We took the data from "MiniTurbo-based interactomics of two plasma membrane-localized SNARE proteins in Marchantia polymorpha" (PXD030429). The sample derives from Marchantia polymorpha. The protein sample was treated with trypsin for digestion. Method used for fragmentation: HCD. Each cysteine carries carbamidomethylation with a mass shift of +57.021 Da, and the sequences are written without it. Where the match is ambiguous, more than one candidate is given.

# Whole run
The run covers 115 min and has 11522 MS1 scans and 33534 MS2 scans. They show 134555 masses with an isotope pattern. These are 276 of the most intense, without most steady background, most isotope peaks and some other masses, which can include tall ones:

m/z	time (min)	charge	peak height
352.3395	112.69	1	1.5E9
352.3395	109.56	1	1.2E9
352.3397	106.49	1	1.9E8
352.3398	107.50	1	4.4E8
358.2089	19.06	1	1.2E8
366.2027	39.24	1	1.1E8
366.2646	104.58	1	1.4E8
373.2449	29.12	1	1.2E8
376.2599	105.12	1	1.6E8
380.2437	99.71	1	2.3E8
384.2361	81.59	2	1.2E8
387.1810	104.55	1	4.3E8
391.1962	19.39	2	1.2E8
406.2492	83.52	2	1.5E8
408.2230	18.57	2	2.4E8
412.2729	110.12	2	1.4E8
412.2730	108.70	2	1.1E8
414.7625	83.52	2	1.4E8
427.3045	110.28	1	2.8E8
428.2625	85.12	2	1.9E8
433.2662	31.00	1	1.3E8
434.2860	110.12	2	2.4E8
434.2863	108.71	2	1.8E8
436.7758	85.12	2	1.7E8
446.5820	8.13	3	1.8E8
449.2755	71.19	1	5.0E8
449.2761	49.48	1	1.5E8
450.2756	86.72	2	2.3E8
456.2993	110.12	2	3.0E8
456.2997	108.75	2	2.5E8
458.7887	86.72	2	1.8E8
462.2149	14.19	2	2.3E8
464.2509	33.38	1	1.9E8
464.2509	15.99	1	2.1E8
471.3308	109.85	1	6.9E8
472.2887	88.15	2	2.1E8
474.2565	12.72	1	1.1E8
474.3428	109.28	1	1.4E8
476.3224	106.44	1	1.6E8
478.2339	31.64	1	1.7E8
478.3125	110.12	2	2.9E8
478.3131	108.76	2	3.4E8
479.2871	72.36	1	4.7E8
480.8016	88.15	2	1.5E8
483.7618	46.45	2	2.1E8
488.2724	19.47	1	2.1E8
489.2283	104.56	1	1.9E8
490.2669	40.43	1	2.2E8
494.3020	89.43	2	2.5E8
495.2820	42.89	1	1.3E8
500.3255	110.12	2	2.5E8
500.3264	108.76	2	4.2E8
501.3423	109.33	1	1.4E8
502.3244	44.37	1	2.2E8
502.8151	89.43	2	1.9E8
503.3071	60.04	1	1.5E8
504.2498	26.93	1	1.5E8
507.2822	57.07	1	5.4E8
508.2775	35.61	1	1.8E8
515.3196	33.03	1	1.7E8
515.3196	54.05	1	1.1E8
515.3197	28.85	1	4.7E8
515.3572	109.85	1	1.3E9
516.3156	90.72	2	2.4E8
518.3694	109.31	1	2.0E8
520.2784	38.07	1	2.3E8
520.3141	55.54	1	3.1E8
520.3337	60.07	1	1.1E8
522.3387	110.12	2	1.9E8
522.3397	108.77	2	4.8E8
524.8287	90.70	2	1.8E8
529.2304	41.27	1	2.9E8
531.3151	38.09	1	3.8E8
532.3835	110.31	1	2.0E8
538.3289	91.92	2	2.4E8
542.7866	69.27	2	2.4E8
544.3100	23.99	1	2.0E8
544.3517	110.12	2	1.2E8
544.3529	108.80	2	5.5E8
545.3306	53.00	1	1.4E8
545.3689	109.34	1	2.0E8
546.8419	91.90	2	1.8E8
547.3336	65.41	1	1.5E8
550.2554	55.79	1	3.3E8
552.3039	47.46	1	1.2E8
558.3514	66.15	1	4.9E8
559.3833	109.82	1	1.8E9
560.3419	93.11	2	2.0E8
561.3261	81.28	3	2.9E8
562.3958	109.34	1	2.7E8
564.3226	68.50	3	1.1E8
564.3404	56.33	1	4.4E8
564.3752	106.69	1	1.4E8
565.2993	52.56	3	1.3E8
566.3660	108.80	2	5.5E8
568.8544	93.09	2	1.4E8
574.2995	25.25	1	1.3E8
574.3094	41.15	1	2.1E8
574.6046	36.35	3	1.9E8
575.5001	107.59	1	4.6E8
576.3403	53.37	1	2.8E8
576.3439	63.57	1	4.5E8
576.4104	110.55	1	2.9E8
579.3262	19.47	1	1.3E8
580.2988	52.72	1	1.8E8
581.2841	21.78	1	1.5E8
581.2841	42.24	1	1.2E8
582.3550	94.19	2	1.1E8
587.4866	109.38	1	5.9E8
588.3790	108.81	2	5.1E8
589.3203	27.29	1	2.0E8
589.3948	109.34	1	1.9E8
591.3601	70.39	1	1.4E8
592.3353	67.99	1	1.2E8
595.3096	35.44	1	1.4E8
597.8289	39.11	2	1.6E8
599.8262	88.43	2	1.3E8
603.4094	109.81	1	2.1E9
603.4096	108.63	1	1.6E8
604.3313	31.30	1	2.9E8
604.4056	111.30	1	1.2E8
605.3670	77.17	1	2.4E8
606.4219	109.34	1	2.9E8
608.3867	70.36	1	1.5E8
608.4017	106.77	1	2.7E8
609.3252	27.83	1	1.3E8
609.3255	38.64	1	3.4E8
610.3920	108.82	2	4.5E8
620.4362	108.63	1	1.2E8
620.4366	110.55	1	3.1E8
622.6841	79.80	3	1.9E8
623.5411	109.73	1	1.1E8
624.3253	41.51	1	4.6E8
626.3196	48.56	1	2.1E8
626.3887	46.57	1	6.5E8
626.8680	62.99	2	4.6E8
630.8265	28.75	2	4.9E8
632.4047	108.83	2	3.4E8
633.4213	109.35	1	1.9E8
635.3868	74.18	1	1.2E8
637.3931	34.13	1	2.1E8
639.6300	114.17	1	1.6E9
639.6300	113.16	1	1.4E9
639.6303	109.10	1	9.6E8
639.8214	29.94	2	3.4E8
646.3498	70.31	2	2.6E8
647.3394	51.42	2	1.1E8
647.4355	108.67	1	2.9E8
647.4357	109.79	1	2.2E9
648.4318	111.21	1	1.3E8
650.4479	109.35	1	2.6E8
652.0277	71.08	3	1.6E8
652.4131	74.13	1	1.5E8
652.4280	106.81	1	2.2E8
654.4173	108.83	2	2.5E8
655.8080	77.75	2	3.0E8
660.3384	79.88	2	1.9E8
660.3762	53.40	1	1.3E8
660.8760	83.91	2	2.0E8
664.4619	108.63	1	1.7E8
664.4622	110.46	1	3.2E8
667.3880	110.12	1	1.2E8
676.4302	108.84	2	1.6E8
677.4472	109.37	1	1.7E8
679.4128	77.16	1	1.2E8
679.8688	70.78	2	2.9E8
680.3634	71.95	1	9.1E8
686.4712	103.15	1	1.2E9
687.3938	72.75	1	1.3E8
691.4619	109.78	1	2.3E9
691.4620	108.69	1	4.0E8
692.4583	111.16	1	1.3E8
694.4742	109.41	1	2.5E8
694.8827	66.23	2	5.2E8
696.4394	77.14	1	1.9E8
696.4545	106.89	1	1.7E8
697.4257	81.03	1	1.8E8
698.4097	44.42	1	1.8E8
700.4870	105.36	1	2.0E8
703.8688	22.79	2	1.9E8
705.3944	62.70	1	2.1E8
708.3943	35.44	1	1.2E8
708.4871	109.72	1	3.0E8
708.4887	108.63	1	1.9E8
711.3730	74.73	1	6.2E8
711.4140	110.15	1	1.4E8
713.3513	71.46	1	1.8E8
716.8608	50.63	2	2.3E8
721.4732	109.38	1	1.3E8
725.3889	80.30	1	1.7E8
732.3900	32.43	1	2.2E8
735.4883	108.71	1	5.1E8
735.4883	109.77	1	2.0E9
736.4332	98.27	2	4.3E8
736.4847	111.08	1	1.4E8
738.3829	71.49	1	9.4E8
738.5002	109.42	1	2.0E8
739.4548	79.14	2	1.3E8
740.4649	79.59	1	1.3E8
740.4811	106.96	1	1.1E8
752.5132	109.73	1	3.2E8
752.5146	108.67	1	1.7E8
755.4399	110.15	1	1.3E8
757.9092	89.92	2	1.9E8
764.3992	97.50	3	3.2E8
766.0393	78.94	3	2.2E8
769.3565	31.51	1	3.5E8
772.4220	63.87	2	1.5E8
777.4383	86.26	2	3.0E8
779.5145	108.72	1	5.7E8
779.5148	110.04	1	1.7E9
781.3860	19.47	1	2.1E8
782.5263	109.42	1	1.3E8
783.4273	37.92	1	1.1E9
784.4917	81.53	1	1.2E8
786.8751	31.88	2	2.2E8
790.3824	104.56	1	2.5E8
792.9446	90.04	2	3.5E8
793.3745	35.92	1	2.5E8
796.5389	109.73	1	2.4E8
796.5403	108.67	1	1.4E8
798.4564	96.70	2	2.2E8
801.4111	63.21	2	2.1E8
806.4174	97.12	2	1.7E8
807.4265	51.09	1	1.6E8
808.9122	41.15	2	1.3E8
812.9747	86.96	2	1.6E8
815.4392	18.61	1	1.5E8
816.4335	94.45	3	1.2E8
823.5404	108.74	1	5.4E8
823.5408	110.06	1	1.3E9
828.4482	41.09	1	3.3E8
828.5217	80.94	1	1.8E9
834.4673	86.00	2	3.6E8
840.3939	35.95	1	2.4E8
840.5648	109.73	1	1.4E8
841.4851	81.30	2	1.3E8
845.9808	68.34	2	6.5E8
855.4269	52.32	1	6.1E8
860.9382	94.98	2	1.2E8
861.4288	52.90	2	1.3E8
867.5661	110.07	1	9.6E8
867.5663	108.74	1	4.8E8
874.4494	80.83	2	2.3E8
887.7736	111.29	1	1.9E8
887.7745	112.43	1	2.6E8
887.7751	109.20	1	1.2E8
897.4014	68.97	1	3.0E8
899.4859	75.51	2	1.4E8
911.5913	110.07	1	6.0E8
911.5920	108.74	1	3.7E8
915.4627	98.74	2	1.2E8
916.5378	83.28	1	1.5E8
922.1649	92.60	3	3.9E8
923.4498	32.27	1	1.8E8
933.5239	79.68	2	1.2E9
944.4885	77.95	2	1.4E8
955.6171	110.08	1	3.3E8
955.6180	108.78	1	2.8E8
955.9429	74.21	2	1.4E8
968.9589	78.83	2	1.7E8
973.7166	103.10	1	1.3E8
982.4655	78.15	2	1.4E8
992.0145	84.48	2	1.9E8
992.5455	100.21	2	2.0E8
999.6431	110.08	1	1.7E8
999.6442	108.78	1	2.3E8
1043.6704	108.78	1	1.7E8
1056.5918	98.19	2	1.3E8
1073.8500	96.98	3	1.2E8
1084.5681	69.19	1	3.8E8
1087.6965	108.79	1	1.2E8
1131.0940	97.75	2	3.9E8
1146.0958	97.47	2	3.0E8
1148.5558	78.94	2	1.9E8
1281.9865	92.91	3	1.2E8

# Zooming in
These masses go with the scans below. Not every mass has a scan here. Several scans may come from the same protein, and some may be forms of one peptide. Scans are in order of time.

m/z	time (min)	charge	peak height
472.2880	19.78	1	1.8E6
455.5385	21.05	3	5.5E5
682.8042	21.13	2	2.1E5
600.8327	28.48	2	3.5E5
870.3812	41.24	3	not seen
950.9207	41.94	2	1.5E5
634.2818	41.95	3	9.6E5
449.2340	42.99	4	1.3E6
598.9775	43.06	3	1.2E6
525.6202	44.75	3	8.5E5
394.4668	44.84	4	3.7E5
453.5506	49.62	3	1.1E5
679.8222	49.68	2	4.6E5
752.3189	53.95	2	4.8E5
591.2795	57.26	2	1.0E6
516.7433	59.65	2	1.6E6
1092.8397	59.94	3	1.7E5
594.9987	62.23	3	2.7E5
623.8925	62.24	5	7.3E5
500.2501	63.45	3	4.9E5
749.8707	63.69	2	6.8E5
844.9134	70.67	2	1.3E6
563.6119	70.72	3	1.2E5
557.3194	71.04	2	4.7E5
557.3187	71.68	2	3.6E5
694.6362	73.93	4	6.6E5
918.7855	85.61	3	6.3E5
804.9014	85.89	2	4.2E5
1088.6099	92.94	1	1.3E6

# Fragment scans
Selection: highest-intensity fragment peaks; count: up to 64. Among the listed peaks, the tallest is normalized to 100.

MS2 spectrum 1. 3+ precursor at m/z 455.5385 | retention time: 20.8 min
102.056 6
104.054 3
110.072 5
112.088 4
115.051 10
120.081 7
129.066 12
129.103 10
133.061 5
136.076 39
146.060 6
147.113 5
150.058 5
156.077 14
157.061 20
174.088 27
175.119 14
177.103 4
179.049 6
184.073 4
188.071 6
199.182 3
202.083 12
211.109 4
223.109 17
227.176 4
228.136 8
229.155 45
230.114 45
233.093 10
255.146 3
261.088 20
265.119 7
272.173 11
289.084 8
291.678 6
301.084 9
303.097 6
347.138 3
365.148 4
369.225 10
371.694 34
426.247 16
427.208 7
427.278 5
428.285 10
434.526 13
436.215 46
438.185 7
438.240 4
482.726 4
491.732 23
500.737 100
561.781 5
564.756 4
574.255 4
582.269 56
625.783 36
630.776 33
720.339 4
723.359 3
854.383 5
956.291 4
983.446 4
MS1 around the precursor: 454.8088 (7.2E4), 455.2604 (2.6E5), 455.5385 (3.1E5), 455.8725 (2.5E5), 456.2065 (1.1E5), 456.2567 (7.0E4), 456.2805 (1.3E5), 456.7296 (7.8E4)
Candidates, best first:
- NSYEECRGPPR (prob. 0.99)
Peaks accounted for: 175.119 y1; 272.173 y2; 369.225 y3; 426.247 y4; 291.678 y5++; 371.694 y6++; 436.215 y7++; 500.737 y8++; 582.269 y9++; 625.783 y10++; 202.083 b2; 365.148 b3; 255.146 y2-NH3; 427.208 y7-H2O++; 983.446 y8-NH3; 491.732 y8-H2O++; 184.073 b2-H2O; 347.138 b3-H2O; 174.088 a2; 102.056 E immonium; 112.088 R-NH3 immonium; 136.076 Y immonium

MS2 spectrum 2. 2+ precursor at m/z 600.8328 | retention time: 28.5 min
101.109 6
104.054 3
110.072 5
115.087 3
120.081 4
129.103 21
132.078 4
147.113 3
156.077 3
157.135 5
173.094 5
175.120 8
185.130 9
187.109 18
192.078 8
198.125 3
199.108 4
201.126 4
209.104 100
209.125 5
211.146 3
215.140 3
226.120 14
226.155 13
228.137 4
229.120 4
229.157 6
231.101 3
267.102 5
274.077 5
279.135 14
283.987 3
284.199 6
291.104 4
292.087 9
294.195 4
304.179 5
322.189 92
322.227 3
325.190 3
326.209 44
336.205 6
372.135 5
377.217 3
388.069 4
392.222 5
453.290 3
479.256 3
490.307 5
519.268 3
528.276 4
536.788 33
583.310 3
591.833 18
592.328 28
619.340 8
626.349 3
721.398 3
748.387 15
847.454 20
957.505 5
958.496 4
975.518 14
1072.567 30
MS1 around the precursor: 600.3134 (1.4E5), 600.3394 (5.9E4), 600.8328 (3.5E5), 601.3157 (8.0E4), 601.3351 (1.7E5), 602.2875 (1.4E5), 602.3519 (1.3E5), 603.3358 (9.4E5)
Candidates, best first:
- KPQVEELTTR (prob. 0.99)
Peaks accounted for: 175.120 y1; 377.217 y3; 490.307 y4; 619.340 y5; 748.387 y6; 847.454 y7; 975.518 y8; 1072.567 y9; 536.788 y9++; 226.155 b2; 453.290 b4; 957.505 y8-H2O; 958.496 y8-NH3; 479.256 y8-H2O++; 528.276 y9-NH3++; 209.125 b2-NH3; 336.205 b3-H2O; 101.109 a1; 591.833 precursor-H2O++; 592.328 precursor-NH3++; 325.190 int PQV

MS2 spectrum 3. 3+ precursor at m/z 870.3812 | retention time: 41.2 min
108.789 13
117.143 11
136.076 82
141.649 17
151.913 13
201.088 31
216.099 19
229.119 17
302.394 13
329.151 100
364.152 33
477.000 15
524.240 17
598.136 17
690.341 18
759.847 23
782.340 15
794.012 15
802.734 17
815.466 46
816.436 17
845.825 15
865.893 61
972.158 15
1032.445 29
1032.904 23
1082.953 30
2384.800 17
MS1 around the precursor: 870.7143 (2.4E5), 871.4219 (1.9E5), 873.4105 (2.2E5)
Candidates, best first:
- LDSQTSMDPDRQHYEDEPTTSR selected as M+1 (prob. 0.90)
Peaks accounted for: 690.341 y6; 759.847 y12++; 865.893 y14++; 1032.445 y17++; 1082.953 y18++; 794.012 y20+++; 229.119 b2; 136.076 Y immonium

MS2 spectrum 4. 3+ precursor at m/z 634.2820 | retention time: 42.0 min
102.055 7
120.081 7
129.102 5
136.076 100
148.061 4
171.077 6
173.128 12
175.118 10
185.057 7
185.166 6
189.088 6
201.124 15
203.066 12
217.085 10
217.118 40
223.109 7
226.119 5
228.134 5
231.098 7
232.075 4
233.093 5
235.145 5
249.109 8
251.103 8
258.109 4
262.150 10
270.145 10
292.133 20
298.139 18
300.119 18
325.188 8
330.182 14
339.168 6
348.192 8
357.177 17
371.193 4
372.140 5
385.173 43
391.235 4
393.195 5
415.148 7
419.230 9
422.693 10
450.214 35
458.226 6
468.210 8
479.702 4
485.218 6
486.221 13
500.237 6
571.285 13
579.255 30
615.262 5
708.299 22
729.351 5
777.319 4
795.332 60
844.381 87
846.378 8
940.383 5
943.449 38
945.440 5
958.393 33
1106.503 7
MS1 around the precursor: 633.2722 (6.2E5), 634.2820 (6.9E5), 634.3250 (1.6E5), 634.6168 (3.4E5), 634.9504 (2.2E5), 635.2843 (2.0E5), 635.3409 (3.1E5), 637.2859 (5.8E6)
Candidates, best first:
- IRDADTGDVYSEEGMSR (prob. 0.99)
Peaks accounted for: 175.118 y1; 262.150 y2; 393.195 y3; 450.214 y4; 579.255 y5; 708.299 y6; 795.332 y7; 958.393 y8; 479.702 y8++; 615.262 y11++; 571.285 b5; 729.351 b7; 844.381 b8; 422.693 b8++; 943.449 b9; 1106.503 b10; 777.319 y7-H2O; 940.383 y8-H2O; 223.109 int YS-CO; 233.093 int YS-H2O; 251.103 int YS; 102.055 E immonium; 136.076 Y immonium

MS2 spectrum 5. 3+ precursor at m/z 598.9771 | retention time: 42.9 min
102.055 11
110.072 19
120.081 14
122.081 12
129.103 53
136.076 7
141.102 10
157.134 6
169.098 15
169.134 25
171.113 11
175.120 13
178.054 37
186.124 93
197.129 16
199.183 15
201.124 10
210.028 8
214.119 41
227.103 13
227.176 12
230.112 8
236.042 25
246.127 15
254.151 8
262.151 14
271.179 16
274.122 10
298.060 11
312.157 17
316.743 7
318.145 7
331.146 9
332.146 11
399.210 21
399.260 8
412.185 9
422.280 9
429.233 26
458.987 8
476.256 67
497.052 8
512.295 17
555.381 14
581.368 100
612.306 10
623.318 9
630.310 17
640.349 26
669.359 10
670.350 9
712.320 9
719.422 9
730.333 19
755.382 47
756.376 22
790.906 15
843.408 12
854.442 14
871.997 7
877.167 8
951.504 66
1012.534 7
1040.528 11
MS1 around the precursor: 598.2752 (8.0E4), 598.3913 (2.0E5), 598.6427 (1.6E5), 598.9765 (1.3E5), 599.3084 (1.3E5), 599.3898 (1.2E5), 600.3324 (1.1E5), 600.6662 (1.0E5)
Candidates, best first:
- NVDGKESIPVDQLHSR selected as M+1 (prob. 0.99)
Peaks accounted for: 175.120 y1; 262.151 y2; 399.210 y3; 512.295 y4; 640.349 y5; 755.382 y6; 854.442 y7; 951.504 y8; 476.256 y8++; 790.906 y14++; 214.119 b2; 730.333 b7; 623.318 y5-NH3; 712.320 b7-H2O; 186.124 a2; 169.134 int PV-CO; 197.129 int PV; 201.124 int SI; 312.157 int PVD; 102.055 E immonium; 110.072 H immonium

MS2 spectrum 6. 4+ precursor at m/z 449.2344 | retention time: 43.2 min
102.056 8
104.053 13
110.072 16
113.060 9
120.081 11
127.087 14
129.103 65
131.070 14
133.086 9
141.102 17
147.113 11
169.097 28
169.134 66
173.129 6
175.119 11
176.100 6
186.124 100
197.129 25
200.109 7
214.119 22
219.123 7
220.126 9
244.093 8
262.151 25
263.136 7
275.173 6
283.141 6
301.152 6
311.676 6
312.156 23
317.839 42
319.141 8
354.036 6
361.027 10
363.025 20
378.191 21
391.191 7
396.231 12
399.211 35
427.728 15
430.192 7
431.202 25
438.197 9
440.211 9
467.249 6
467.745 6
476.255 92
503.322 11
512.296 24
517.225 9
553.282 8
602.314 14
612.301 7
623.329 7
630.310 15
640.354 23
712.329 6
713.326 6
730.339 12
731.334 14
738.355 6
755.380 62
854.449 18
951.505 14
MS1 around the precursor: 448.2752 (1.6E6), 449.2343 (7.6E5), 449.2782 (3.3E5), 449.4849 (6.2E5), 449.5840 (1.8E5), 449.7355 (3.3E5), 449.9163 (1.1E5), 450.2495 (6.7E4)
Candidates, best first:
- NVDGKESIPVDQLHSR (prob. 0.99)
Peaks accounted for: 175.119 y1; 262.151 y2; 399.211 y3; 200.109 y3++; 512.296 y4; 640.354 y5; 755.380 y6; 378.191 y6++; 854.449 y7; 427.728 y7++; 951.505 y8; 476.255 y8++; 317.839 y8+++; 214.119 b2; 730.339 b7; 623.329 y5-NH3; 311.676 y5-H2O++; 738.355 y6-NH3; 467.249 y8-H2O++; 467.745 y8-NH3++; 712.329 b7-H2O; 186.124 a2; 301.152 a3; 169.134 int PV-CO; 197.129 int PV; 244.093 int DQ; 312.156 int PVD; 430.192 int DGKE; 440.211 int PVDQ; 102.056 E immonium; 110.072 H immonium

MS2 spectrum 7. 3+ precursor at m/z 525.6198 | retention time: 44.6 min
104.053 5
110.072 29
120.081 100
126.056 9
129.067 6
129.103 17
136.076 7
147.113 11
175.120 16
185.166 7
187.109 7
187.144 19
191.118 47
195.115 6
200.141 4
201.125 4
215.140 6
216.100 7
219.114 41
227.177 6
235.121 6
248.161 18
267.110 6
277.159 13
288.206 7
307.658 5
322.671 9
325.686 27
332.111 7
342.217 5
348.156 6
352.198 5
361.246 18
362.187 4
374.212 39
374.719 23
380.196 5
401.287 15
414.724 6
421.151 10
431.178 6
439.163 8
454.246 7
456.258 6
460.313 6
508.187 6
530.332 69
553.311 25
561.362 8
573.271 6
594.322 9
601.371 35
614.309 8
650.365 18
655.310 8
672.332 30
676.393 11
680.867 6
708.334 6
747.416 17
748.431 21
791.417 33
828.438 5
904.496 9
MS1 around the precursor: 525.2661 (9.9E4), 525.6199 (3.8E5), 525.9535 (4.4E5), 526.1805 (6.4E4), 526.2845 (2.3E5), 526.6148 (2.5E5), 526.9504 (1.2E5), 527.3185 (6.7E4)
Candidates, best first:
- TLHELPHPPPPPSR (prob. 0.99)
Peaks accounted for: 175.120 y1; 456.258 y4; 553.311 y5; 277.159 y5++; 650.365 y6; 325.686 y6++; 747.416 y7; 374.212 y7++; 680.867 y12++; 215.140 b2; 352.198 b3; 594.322 b5; 828.438 b7; 414.724 b7++; 454.246 b8-H2O++; 187.144 a2; 380.196 int LHE; 110.072 H immonium

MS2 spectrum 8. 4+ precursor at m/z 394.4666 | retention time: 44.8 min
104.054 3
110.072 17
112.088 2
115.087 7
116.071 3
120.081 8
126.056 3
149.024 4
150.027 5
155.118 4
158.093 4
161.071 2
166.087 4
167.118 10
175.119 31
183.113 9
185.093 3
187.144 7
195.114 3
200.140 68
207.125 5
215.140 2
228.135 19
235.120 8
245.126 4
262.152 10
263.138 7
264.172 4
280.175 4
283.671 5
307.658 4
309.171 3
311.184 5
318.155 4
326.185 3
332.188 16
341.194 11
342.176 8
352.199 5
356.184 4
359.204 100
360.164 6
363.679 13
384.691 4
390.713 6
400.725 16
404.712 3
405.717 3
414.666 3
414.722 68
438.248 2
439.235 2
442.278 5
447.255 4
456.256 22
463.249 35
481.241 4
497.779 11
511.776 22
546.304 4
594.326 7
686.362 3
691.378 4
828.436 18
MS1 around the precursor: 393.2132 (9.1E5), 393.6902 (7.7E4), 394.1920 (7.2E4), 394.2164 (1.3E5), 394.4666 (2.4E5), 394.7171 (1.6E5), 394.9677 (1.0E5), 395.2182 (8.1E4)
Same neutral mass as scan 7, at another charge and at about the same time. Recurring here: scan 7's b2, b3, b5, b7, b7++, y1 and y4.
Candidates, best first:
- TLHELPHPPPPPSR (prob. 0.99)
Peaks accounted for: 175.119 y1; 262.152 y2; 359.204 y3; 456.256 y4; 215.140 b2; 352.199 b3; 481.241 b4; 594.326 b5; 691.378 b6; 828.436 b7; 414.722 b7++; 463.249 b8++; 309.171 b8+++; 511.776 b9++; 158.093 y1-NH3; 245.126 y2-NH3; 341.194 y3-H2O; 342.176 y3-NH3; 438.248 y4-H2O; 439.235 y4-NH3; 405.717 b7-H2O++; 187.144 a2; 167.118 int PP-CO; 185.093 int PS; 195.114 int PP; 207.125 int PH-CO; 235.120 int PH; 110.072 H immonium; 112.088 R-NH3 immonium

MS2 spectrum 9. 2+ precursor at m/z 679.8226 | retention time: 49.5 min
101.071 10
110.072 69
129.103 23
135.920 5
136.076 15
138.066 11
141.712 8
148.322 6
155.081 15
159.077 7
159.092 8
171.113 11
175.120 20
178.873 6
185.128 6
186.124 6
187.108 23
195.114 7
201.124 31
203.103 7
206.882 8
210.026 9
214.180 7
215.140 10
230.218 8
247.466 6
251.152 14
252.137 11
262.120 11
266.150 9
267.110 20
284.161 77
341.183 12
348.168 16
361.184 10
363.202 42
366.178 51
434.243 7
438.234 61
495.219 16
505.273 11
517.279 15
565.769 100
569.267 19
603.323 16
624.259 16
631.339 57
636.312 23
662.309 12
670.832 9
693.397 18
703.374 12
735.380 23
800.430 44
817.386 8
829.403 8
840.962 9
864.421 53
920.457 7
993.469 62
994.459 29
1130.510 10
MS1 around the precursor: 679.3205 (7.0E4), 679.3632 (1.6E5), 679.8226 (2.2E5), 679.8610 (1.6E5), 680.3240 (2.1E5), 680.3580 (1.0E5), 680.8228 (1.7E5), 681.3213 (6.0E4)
Candidates, best first:
- DLHEEVMATASR (prob. 0.99)
Peaks accounted for: 175.120 y1; 434.243 y4; 505.273 y5; 636.312 y6; 735.380 y7; 864.421 y8; 993.469 y9; 1130.510 y10; 565.769 y10++; 366.178 b3; 495.219 b4; 624.259 b5; 348.168 b3-H2O; 201.124 a2; 159.077 int AS; 251.152 int LH; 267.110 int HE; 110.072 H immonium

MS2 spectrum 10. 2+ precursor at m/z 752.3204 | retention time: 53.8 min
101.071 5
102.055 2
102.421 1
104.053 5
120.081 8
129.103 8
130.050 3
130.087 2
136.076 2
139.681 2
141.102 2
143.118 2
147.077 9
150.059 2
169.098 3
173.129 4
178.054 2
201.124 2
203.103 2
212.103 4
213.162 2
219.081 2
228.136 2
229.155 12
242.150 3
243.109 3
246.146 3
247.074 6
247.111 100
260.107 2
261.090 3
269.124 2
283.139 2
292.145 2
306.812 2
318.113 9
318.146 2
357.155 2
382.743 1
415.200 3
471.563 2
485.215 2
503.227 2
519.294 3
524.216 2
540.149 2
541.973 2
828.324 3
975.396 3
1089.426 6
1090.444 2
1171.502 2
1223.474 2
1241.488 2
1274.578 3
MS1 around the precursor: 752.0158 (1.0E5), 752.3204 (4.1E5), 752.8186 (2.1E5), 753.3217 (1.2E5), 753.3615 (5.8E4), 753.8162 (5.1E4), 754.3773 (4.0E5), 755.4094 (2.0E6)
Candidates, best first:
- NQNQGGGGDFNPAPM (prob. 0.99)
Peaks accounted for: 150.059 y1; 247.111 y2; 318.146 y3; 415.200 y4; 243.109 b2; 357.155 b3; 485.215 b4; 828.324 b9; 975.396 b10; 1089.426 b11; 524.216 b5-H2O; 141.102 int PA-CO; 169.098 int PA; 212.103 int NP; 283.139 int NPA; 101.071 Q immonium; 104.053 M immonium; 120.081 F immonium

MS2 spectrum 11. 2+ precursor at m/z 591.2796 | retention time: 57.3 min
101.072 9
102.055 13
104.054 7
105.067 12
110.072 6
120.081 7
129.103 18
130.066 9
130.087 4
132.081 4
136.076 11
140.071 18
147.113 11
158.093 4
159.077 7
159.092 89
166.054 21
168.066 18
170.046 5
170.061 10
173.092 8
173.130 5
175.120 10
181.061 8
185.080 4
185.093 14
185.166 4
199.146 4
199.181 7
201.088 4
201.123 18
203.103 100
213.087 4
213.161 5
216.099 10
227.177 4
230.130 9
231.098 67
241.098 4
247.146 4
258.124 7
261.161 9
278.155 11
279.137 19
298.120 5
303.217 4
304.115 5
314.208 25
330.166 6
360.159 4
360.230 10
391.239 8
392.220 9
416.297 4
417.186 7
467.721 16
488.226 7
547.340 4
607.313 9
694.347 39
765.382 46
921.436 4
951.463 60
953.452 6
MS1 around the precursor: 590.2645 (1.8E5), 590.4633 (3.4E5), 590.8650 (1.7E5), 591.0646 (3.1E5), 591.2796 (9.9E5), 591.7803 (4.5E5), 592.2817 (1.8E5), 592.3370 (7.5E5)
Candidates, best first:
- TEWASSELMK (prob. 0.99)
Peaks accounted for: 147.113 y1; 278.155 y2; 391.239 y3; 607.313 y5; 694.347 y6; 765.382 y7; 951.463 y8; 231.098 b2; 129.103 y1-H2O; 130.087 y1-NH3; 467.721 y8-NH3++; 213.087 b2-H2O; 203.103 a2; 159.077 int AS; 230.130 int WA-CO; 258.124 int WA; 304.115 int SSE; 330.166 int SEL; 102.055 E immonium; 104.054 M immonium; 159.092 W immonium

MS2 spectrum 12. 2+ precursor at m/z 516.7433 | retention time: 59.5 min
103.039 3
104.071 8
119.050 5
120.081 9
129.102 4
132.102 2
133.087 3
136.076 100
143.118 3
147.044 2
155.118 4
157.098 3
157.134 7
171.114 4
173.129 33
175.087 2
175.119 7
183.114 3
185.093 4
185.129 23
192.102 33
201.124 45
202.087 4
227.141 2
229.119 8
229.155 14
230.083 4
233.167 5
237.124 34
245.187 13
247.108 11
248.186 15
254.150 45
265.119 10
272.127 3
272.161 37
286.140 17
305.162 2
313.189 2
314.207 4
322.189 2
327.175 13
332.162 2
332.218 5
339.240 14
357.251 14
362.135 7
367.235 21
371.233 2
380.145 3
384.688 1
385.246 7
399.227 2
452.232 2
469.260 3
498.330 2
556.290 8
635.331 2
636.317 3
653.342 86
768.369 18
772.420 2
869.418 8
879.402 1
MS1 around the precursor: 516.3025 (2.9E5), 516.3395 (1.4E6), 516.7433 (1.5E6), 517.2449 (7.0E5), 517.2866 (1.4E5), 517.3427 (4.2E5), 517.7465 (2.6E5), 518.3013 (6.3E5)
Candidates, best first:
- YTDPSFFR (prob. 0.99)
Peaks accounted for: 175.119 y1; 322.189 y2; 469.260 y3; 556.290 y4; 653.342 y5; 327.175 y5++; 768.369 y6; 384.688 y6++; 869.418 y7; 265.119 b2; 380.145 b3; 305.162 y2-NH3; 452.232 y3-NH3; 635.331 y5-H2O; 636.317 y5-NH3; 247.108 b2-H2O; 362.135 b3-H2O; 237.124 a2; 157.098 int PS-CO; 185.093 int PS; 332.162 int PSF; 120.081 F immonium; 136.076 Y immonium

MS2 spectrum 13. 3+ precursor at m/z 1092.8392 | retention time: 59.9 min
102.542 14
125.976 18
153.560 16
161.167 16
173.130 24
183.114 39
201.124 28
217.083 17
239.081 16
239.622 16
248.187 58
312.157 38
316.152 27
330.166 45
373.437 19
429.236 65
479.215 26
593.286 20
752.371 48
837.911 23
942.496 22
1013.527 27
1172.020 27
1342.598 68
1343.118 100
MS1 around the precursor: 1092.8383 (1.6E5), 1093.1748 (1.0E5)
Candidates, best first:
- LSEVYPSASSTSYNDATPYNDAPSKSPSPSR selected as M+1 (prob. 0.50)
Peaks accounted for: 942.496 y9; 1013.527 y10; 837.911 y16++; 1342.598 y26++; 201.124 b2; 330.166 b3; 429.236 b4; 183.114 b2-H2O; 312.157 b3-H2O; 173.130 a2; 217.083 int SE; 316.152 int SEV; 479.215 int SEVY

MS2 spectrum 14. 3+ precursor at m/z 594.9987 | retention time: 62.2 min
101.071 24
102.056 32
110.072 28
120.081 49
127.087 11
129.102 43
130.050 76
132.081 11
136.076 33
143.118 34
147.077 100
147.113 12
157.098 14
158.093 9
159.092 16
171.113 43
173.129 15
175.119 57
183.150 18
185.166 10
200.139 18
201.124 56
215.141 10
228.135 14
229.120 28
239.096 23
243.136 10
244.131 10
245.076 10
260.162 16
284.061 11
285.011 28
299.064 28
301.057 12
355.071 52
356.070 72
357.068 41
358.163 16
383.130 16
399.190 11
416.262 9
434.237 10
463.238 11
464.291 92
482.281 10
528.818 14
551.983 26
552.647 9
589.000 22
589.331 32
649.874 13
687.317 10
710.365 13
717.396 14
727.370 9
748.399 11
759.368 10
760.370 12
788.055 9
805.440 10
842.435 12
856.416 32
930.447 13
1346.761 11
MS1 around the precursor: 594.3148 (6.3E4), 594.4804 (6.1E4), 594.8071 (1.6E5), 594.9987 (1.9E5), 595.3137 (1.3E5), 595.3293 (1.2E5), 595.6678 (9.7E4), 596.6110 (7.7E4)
Candidates, best first:
- EQARLEELRLEQIR (prob. 0.90)
Peaks accounted for: 175.119 y1; 416.262 y3; 464.291 y7++; 528.818 y8++; 649.874 y10++; 551.983 y13+++; 727.370 b6; 856.416 b7; 748.399 b12++; 158.093 y1-NH3; 102.056 a1; 589.000 precursor-H2O+++; 589.331 precursor-NH3+++; 101.071 Q immonium

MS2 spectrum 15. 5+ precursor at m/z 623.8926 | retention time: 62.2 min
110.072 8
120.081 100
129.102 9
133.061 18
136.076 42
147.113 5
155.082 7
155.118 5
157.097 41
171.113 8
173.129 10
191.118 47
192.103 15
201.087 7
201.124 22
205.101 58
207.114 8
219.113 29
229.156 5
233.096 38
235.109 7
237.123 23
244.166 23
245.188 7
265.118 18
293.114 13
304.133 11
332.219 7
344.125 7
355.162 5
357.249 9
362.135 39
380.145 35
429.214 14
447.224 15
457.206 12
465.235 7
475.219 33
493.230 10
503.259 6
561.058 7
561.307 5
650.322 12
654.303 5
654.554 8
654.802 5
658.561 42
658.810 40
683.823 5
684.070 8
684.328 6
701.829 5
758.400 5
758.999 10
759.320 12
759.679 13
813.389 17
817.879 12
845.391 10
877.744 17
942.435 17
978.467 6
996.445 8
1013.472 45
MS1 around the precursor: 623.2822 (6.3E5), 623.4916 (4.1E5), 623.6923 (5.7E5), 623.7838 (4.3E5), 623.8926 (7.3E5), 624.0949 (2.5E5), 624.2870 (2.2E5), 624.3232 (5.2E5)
Candidates, best first:
- FAYTPGAEWHASIRNDQNHCTQGDLPK selected as M+2 (prob. 0.35)
- FAYTPGAEWHASIRN(+0.98)DQNHCTQGDLPK selected as M+1 (prob. 0.20)
- FAYTPGAEWHASIRNDQN(+0.98)HCTQGDLPK selected as M+1 (prob. 0.20)
- FAYTPGAEWHASIRNDQ(+0.98)NHCTQGDLPK selected as M+1 (prob. 0.05)
Fragments explained for the first candidate: 147.113 y1; 244.166 y2; 357.249 y3; 758.400 y7; 845.391 y22+++; 877.744 y23+++; 219.113 b2; 129.102 y1-H2O; 191.118 a2; 355.162 int PGAE; 110.072 H immonium; 120.081 F immonium; 136.076 Y immonium

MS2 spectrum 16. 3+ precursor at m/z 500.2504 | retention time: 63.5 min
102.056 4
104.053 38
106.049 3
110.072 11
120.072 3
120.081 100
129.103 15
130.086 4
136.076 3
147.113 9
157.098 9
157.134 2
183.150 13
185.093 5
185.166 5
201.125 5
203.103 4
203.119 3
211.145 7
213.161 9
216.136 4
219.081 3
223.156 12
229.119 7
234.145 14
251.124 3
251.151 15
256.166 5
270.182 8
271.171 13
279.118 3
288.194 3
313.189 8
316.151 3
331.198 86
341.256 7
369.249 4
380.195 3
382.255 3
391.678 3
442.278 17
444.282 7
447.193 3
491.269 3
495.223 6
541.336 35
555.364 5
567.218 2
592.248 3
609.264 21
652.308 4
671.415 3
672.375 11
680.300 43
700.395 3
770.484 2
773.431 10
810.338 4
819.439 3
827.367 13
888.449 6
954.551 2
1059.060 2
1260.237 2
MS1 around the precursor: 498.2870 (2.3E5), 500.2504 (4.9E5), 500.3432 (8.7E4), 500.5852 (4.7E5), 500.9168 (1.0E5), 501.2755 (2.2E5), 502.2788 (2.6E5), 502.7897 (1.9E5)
Candidates, best first:
- HIEDNAFMPLPSK (prob. 0.99)
Peaks accounted for: 147.113 y1; 234.145 y2; 331.198 y3; 444.282 y4; 541.336 y5; 271.171 y5++; 672.375 y6; 819.439 y7; 251.151 b2; 380.195 b3; 495.223 b4; 609.264 b5; 680.300 b6; 827.367 b7; 129.103 y1-H2O; 130.086 y1-NH3; 216.136 y2-H2O; 313.189 y3-H2O; 157.098 y3-H2O++; 810.338 b7-NH3; 223.156 a2; 652.308 a6; 183.150 int PL-CO; 185.093 int PS; 211.145 int PL; 279.118 int FM; 102.056 E immonium; 104.053 M immonium; 110.072 H immonium; 120.081 F immonium

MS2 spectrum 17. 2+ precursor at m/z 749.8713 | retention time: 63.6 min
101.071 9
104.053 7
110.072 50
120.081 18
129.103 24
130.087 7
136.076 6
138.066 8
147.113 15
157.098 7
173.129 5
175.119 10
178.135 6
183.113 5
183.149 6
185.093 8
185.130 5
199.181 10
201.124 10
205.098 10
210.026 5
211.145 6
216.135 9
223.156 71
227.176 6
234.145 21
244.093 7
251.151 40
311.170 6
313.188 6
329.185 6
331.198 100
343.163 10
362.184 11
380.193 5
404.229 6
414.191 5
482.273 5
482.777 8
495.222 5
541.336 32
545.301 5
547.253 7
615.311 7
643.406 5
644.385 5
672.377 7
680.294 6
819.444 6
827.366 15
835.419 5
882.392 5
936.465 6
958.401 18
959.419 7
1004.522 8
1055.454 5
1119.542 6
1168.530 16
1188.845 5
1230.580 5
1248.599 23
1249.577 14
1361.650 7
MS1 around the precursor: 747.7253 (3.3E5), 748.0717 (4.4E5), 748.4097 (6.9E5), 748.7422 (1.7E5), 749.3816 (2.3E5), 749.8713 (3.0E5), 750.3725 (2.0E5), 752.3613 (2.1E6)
Same neutral mass as scan 16, in a different charge state and at about the same time. Recurring here: scan 16's b6, b7, y1, y2, y3, y5, y6 and y7.
Candidates, best first:
- HIEDNAFMPLPSK (prob. 0.99)
Peaks accounted for: 147.113 y1; 234.145 y2; 331.198 y3; 541.336 y5; 672.377 y6; 819.444 y7; 1004.522 y9; 1119.542 y10; 1248.599 y11; 251.151 b2; 380.193 b3; 495.222 b4; 680.294 b6; 827.366 b7; 414.191 b7++; 958.401 b8; 1055.454 b9; 1168.530 b10; 129.103 y1-H2O; 130.087 y1-NH3; 216.135 y2-H2O; 313.188 y3-H2O; 1230.580 y11-H2O; 362.184 b3-H2O; 223.156 a2; 157.098 int PS-CO; 183.149 int PL-CO; 185.093 int PS; 211.145 int PL; 104.053 M immonium; 110.072 H immonium; 120.081 F immonium

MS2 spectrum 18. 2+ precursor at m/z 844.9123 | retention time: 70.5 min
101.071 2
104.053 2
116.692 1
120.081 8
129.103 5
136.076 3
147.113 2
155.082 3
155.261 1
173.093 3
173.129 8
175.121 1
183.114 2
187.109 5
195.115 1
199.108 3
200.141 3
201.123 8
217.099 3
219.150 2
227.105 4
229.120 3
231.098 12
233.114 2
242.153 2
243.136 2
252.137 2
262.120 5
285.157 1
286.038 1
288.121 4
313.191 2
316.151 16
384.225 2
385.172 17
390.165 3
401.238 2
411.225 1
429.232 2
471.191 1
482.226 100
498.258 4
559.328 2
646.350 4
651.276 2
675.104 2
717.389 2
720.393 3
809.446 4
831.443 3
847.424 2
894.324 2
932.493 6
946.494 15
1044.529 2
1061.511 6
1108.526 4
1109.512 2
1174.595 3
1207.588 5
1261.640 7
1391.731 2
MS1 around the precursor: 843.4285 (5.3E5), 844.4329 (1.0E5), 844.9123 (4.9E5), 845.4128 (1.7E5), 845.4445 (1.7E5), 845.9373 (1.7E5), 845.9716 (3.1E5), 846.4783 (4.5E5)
Candidates, best first:
- FNPEYSKELVPPGPD (prob. 0.99)
Peaks accounted for: 231.098 y2; 288.121 y3; 385.172 y4; 482.226 y5; 262.120 b2; 651.276 b5; 1108.526 b9; 1207.588 b10; 471.191 b4-NH3; 155.082 int PG; 195.115 int PP; 199.108 int PE-CO; 227.105 int PE; 243.136 int EL; 252.137 int PPG; 390.165 int PEY; 120.081 F immonium; 136.076 Y immonium

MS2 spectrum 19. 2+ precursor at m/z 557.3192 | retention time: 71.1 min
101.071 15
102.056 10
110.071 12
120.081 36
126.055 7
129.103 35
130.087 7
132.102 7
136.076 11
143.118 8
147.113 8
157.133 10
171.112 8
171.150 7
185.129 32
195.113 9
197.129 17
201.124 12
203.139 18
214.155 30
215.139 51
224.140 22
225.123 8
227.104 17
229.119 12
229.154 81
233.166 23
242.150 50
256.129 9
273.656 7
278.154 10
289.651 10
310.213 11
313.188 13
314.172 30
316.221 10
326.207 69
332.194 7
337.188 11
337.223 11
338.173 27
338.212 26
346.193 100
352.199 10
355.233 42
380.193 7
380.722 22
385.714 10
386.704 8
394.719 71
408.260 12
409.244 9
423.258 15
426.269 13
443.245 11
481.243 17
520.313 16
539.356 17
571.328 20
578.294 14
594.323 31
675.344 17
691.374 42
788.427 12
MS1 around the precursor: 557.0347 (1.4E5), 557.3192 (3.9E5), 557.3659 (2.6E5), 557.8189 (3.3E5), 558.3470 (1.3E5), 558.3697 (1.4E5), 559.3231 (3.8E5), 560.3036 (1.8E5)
Candidates, best first:
- TLHELPPPPL (prob. 0.99)
Peaks accounted for: 132.102 y1; 229.154 y2; 326.207 y3; 423.258 y4; 520.313 y5; 215.139 b2; 352.199 b3; 481.243 b4; 594.323 b5; 691.374 b6; 346.193 b6++; 788.427 b7; 394.719 b7++; 443.245 b8++; 197.129 b2-H2O; 337.188 b6-H2O++; 385.714 b7-H2O++; 195.113 int PP; 380.193 int LHE; 102.056 E immonium; 110.071 H immonium

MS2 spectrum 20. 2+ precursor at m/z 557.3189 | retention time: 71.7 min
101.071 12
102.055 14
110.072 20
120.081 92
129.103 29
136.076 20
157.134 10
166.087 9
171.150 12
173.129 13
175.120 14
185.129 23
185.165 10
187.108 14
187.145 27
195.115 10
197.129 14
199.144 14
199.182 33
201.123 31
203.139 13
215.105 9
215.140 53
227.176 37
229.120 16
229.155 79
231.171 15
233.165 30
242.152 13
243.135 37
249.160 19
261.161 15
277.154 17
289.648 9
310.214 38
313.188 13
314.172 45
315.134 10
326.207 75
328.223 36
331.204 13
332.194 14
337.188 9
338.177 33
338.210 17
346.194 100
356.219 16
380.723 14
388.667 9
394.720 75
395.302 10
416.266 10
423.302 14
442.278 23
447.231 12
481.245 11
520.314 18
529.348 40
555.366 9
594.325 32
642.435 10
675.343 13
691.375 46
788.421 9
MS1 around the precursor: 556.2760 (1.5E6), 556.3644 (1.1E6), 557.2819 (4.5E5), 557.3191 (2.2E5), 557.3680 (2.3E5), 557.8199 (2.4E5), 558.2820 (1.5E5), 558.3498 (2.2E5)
The same precursor as scan 19. Shared peaks include scan 19's b5, b6, b6++, b7, b7++, y2, y3 and y5.
Candidates, best first:
- TLHELPPPPL (prob. 0.98)
Peaks accounted for: 229.155 y2; 326.207 y3; 520.314 y5; 215.140 b2; 481.245 b4; 594.325 b5; 691.375 b6; 346.194 b6++; 788.421 b7; 394.720 b7++; 197.129 b2-H2O; 337.188 b6-H2O++; 187.145 a2; 102.055 E immonium; 110.072 H immonium

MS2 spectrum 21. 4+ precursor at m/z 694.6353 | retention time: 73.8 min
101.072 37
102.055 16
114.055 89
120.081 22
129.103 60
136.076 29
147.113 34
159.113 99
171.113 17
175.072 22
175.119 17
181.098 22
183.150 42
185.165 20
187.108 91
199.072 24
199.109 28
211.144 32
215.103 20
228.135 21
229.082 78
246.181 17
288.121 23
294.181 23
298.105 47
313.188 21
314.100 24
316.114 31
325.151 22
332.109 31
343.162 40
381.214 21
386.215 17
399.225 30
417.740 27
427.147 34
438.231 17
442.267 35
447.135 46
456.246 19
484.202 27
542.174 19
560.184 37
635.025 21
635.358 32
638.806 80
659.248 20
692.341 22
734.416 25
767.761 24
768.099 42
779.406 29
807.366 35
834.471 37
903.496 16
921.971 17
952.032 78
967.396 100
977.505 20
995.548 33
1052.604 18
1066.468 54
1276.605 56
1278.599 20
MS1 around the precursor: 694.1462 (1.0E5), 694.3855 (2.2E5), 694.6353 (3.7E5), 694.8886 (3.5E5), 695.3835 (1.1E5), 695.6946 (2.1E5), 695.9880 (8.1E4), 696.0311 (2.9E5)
Candidates, best first:
- SVSSLPTLSPPGSRPLHNLPPPTPPTK selected as M+1 (prob. 0.90)
Peaks accounted for: 147.113 y1; 442.267 y4; 834.471 y8; 417.740 y8++; 952.032 y18++; 635.025 y18+++; 995.548 y19++; 767.761 y22+++; 187.108 b2; 129.103 y1-H2O; 343.162 b4-H2O; 456.246 b5-H2O; 159.113 a2; 399.225 int SLPT; 635.358 y18+++ iso1; 768.099 y22+++ iso1

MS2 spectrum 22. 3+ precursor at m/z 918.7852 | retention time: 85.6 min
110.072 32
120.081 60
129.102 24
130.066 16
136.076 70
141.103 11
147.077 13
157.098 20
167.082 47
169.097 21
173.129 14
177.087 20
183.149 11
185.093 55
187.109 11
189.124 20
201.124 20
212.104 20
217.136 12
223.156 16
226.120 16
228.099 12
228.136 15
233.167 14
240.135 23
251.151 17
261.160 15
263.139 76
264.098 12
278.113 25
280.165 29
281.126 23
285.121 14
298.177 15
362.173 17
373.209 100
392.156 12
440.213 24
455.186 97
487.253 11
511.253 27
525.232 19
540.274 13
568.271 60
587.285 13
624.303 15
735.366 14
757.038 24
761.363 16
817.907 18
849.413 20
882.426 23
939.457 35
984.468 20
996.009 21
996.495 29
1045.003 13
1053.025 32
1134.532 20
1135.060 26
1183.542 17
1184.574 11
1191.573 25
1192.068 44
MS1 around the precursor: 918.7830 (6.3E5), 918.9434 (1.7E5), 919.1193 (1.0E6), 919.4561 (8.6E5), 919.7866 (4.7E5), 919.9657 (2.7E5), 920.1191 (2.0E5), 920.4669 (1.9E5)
Candidates, best first:
- MWHLPVADRSEQALENLNYNPSIG (prob. 0.90)
Peaks accounted for: 189.124 y2; 373.209 y4; 487.253 y5; 455.186 b3; 228.099 b3++; 568.271 b4; 761.363 b13++; 817.907 b14++; 882.426 b15++; 939.457 b16++; 996.009 b17++; 1053.025 b18++; 1134.532 b19++; 1191.573 b20++; 540.274 a4; 280.165 int PSI-H2O; 298.177 int PSI; 392.156 int NYN; 110.072 H immonium; 136.076 Y immonium; 1192.068 b20++ iso1

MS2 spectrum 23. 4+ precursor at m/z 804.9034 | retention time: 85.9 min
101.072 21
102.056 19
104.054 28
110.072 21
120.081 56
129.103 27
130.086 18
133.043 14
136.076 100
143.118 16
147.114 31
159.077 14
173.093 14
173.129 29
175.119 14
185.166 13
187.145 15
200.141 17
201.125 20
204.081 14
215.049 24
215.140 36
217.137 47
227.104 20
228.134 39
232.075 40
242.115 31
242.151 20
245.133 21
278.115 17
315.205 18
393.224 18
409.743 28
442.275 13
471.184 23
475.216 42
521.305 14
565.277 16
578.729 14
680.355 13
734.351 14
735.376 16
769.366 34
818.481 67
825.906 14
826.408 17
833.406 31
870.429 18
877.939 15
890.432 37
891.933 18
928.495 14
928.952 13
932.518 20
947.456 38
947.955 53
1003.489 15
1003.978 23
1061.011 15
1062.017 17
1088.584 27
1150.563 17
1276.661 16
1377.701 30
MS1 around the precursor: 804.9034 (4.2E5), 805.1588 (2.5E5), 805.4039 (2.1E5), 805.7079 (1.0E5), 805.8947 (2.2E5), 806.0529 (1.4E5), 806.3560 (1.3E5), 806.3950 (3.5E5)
Candidates, best first:
- M(+15.99)WHLPVADRSEQALENLNYNPSIGFVAK selected as M+1 (prob. 0.85)
Peaks accounted for: 147.114 y1; 521.305 y5; 818.481 y8; 409.743 y8++; 932.518 y9; 471.184 b3; 769.366 b13++; 825.906 b14++; 890.432 b15++; 947.456 b16++; 1003.978 b17++; 1061.011 b18++; 129.103 y1-H2O; 130.086 y1-NH3; 200.141 y2-H2O; 201.125 y2-NH3; 833.406 b7-H2O; 101.072 Q immonium; 102.056 E immonium; 104.054 M immonium; 110.072 H immonium; 120.081 F immonium; 136.076 Y immonium; 826.408 b14++ iso1; 947.955 b16++ iso1

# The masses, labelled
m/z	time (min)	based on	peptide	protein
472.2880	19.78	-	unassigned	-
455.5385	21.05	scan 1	NSYEECRGPPR	Protein SCAR (A0A176WCT8)
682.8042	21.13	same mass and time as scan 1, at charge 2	NSYEECRGPPR	Protein SCAR (A0A176WCT8)
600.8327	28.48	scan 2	KPQVEELTTR	Protein SCAR (A0A176WCT8)
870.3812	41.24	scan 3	LDSQTSMDPDRQHYEDEPTTSR selected as M+1	Protein SCAR (A0A176WCT8)
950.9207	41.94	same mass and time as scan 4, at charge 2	IRDADTGDVYSEEGMSR	Protein SCAR (A0A176WCT8)
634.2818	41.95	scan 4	IRDADTGDVYSEEGMSR	Protein SCAR (A0A176WCT8)
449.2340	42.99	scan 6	NVDGKESIPVDQLHSR	Protein SCAR (A0A176WCT8)
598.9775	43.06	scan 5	NVDGKESIPVDQLHSR selected as M+1	Protein SCAR (A0A176WCT8)
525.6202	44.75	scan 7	TLHELPHPPPPPSR	Protein SCAR (A0A176WCT8)
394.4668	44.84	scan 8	TLHELPHPPPPPSR	Protein SCAR (A0A176WCT8)
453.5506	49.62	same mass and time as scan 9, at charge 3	DLHEEVMATASR	Protein SCAR (A0A176WCT8)
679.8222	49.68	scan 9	DLHEEVMATASR	Protein SCAR (A0A176WCT8)
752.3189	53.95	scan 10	NQNQGGGGDFNPAPM	Protein SCAR (A0A176WCT8)
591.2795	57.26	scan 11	TEWASSELMK	Protein SCAR (A0A176WCT8)
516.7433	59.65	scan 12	YTDPSFFR	Protein SCAR (A0A176WCT8)
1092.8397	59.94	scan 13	LSEVYPSASSTSYNDATPYNDAPSKSPSPSR selected as M+1 (uncertain)	Protein SCAR (A0A176WCT8), if the peptide is right
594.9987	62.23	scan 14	EQARLEELRLEQIR	Protein SCAR (A0A176WCT8)
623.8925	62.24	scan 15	FAYTPGAEWHASIRNDQNHCTQGDLPK selected as M+2 (only a guess)	Protein SCAR (A0A176WCT8), if the peptide is right
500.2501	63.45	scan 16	HIEDNAFMPLPSK	Protein SCAR (A0A176WCT8)
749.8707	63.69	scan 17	HIEDNAFMPLPSK	Protein SCAR (A0A176WCT8)
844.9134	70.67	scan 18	FNPEYSKELVPPGPD	Protein SCAR (A0A176WCT8)
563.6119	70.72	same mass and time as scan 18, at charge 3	FNPEYSKELVPPGPD	Protein SCAR (A0A176WCT8)
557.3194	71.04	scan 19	TLHELPPPPL	Protein SCAR (A0A176WCT8)
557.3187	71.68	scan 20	TLHELPPPPL	Protein SCAR (A0A176WCT8)
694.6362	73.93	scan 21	SVSSLPTLSPPGSRPLHNLPPPTPPTK selected as M+1	Protein SCAR (A0A176WCT8)
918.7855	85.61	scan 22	MWHLPVADRSEQALENLNYNPSIG	Protein SCAR (A0A176WCT8)
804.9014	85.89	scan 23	M(+15.99)WHLPVADRSEQALENLNYNPSIGFVAK selected as M+1	Protein SCAR (A0A176WCT8)
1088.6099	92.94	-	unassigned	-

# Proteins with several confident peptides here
- Scans 1, 2, 3, 4, 5, 6, 7, 8, 9, 10, 11, 12, 14, 16, 17, 18, 19, 20, 21, 22 and 23: 17 peptides of Protein SCAR (AXG93_3943s1200, A0A176WCT8). These scans cover residues 60-71, 132-142, 161-178, 199-229, 234-261, 306-327, 335-351, 679-692, 731-740, 1201-1213, 1357-1398 and 1402-1425 of its 1610 residues. Scans 13 and 15 may belong here too.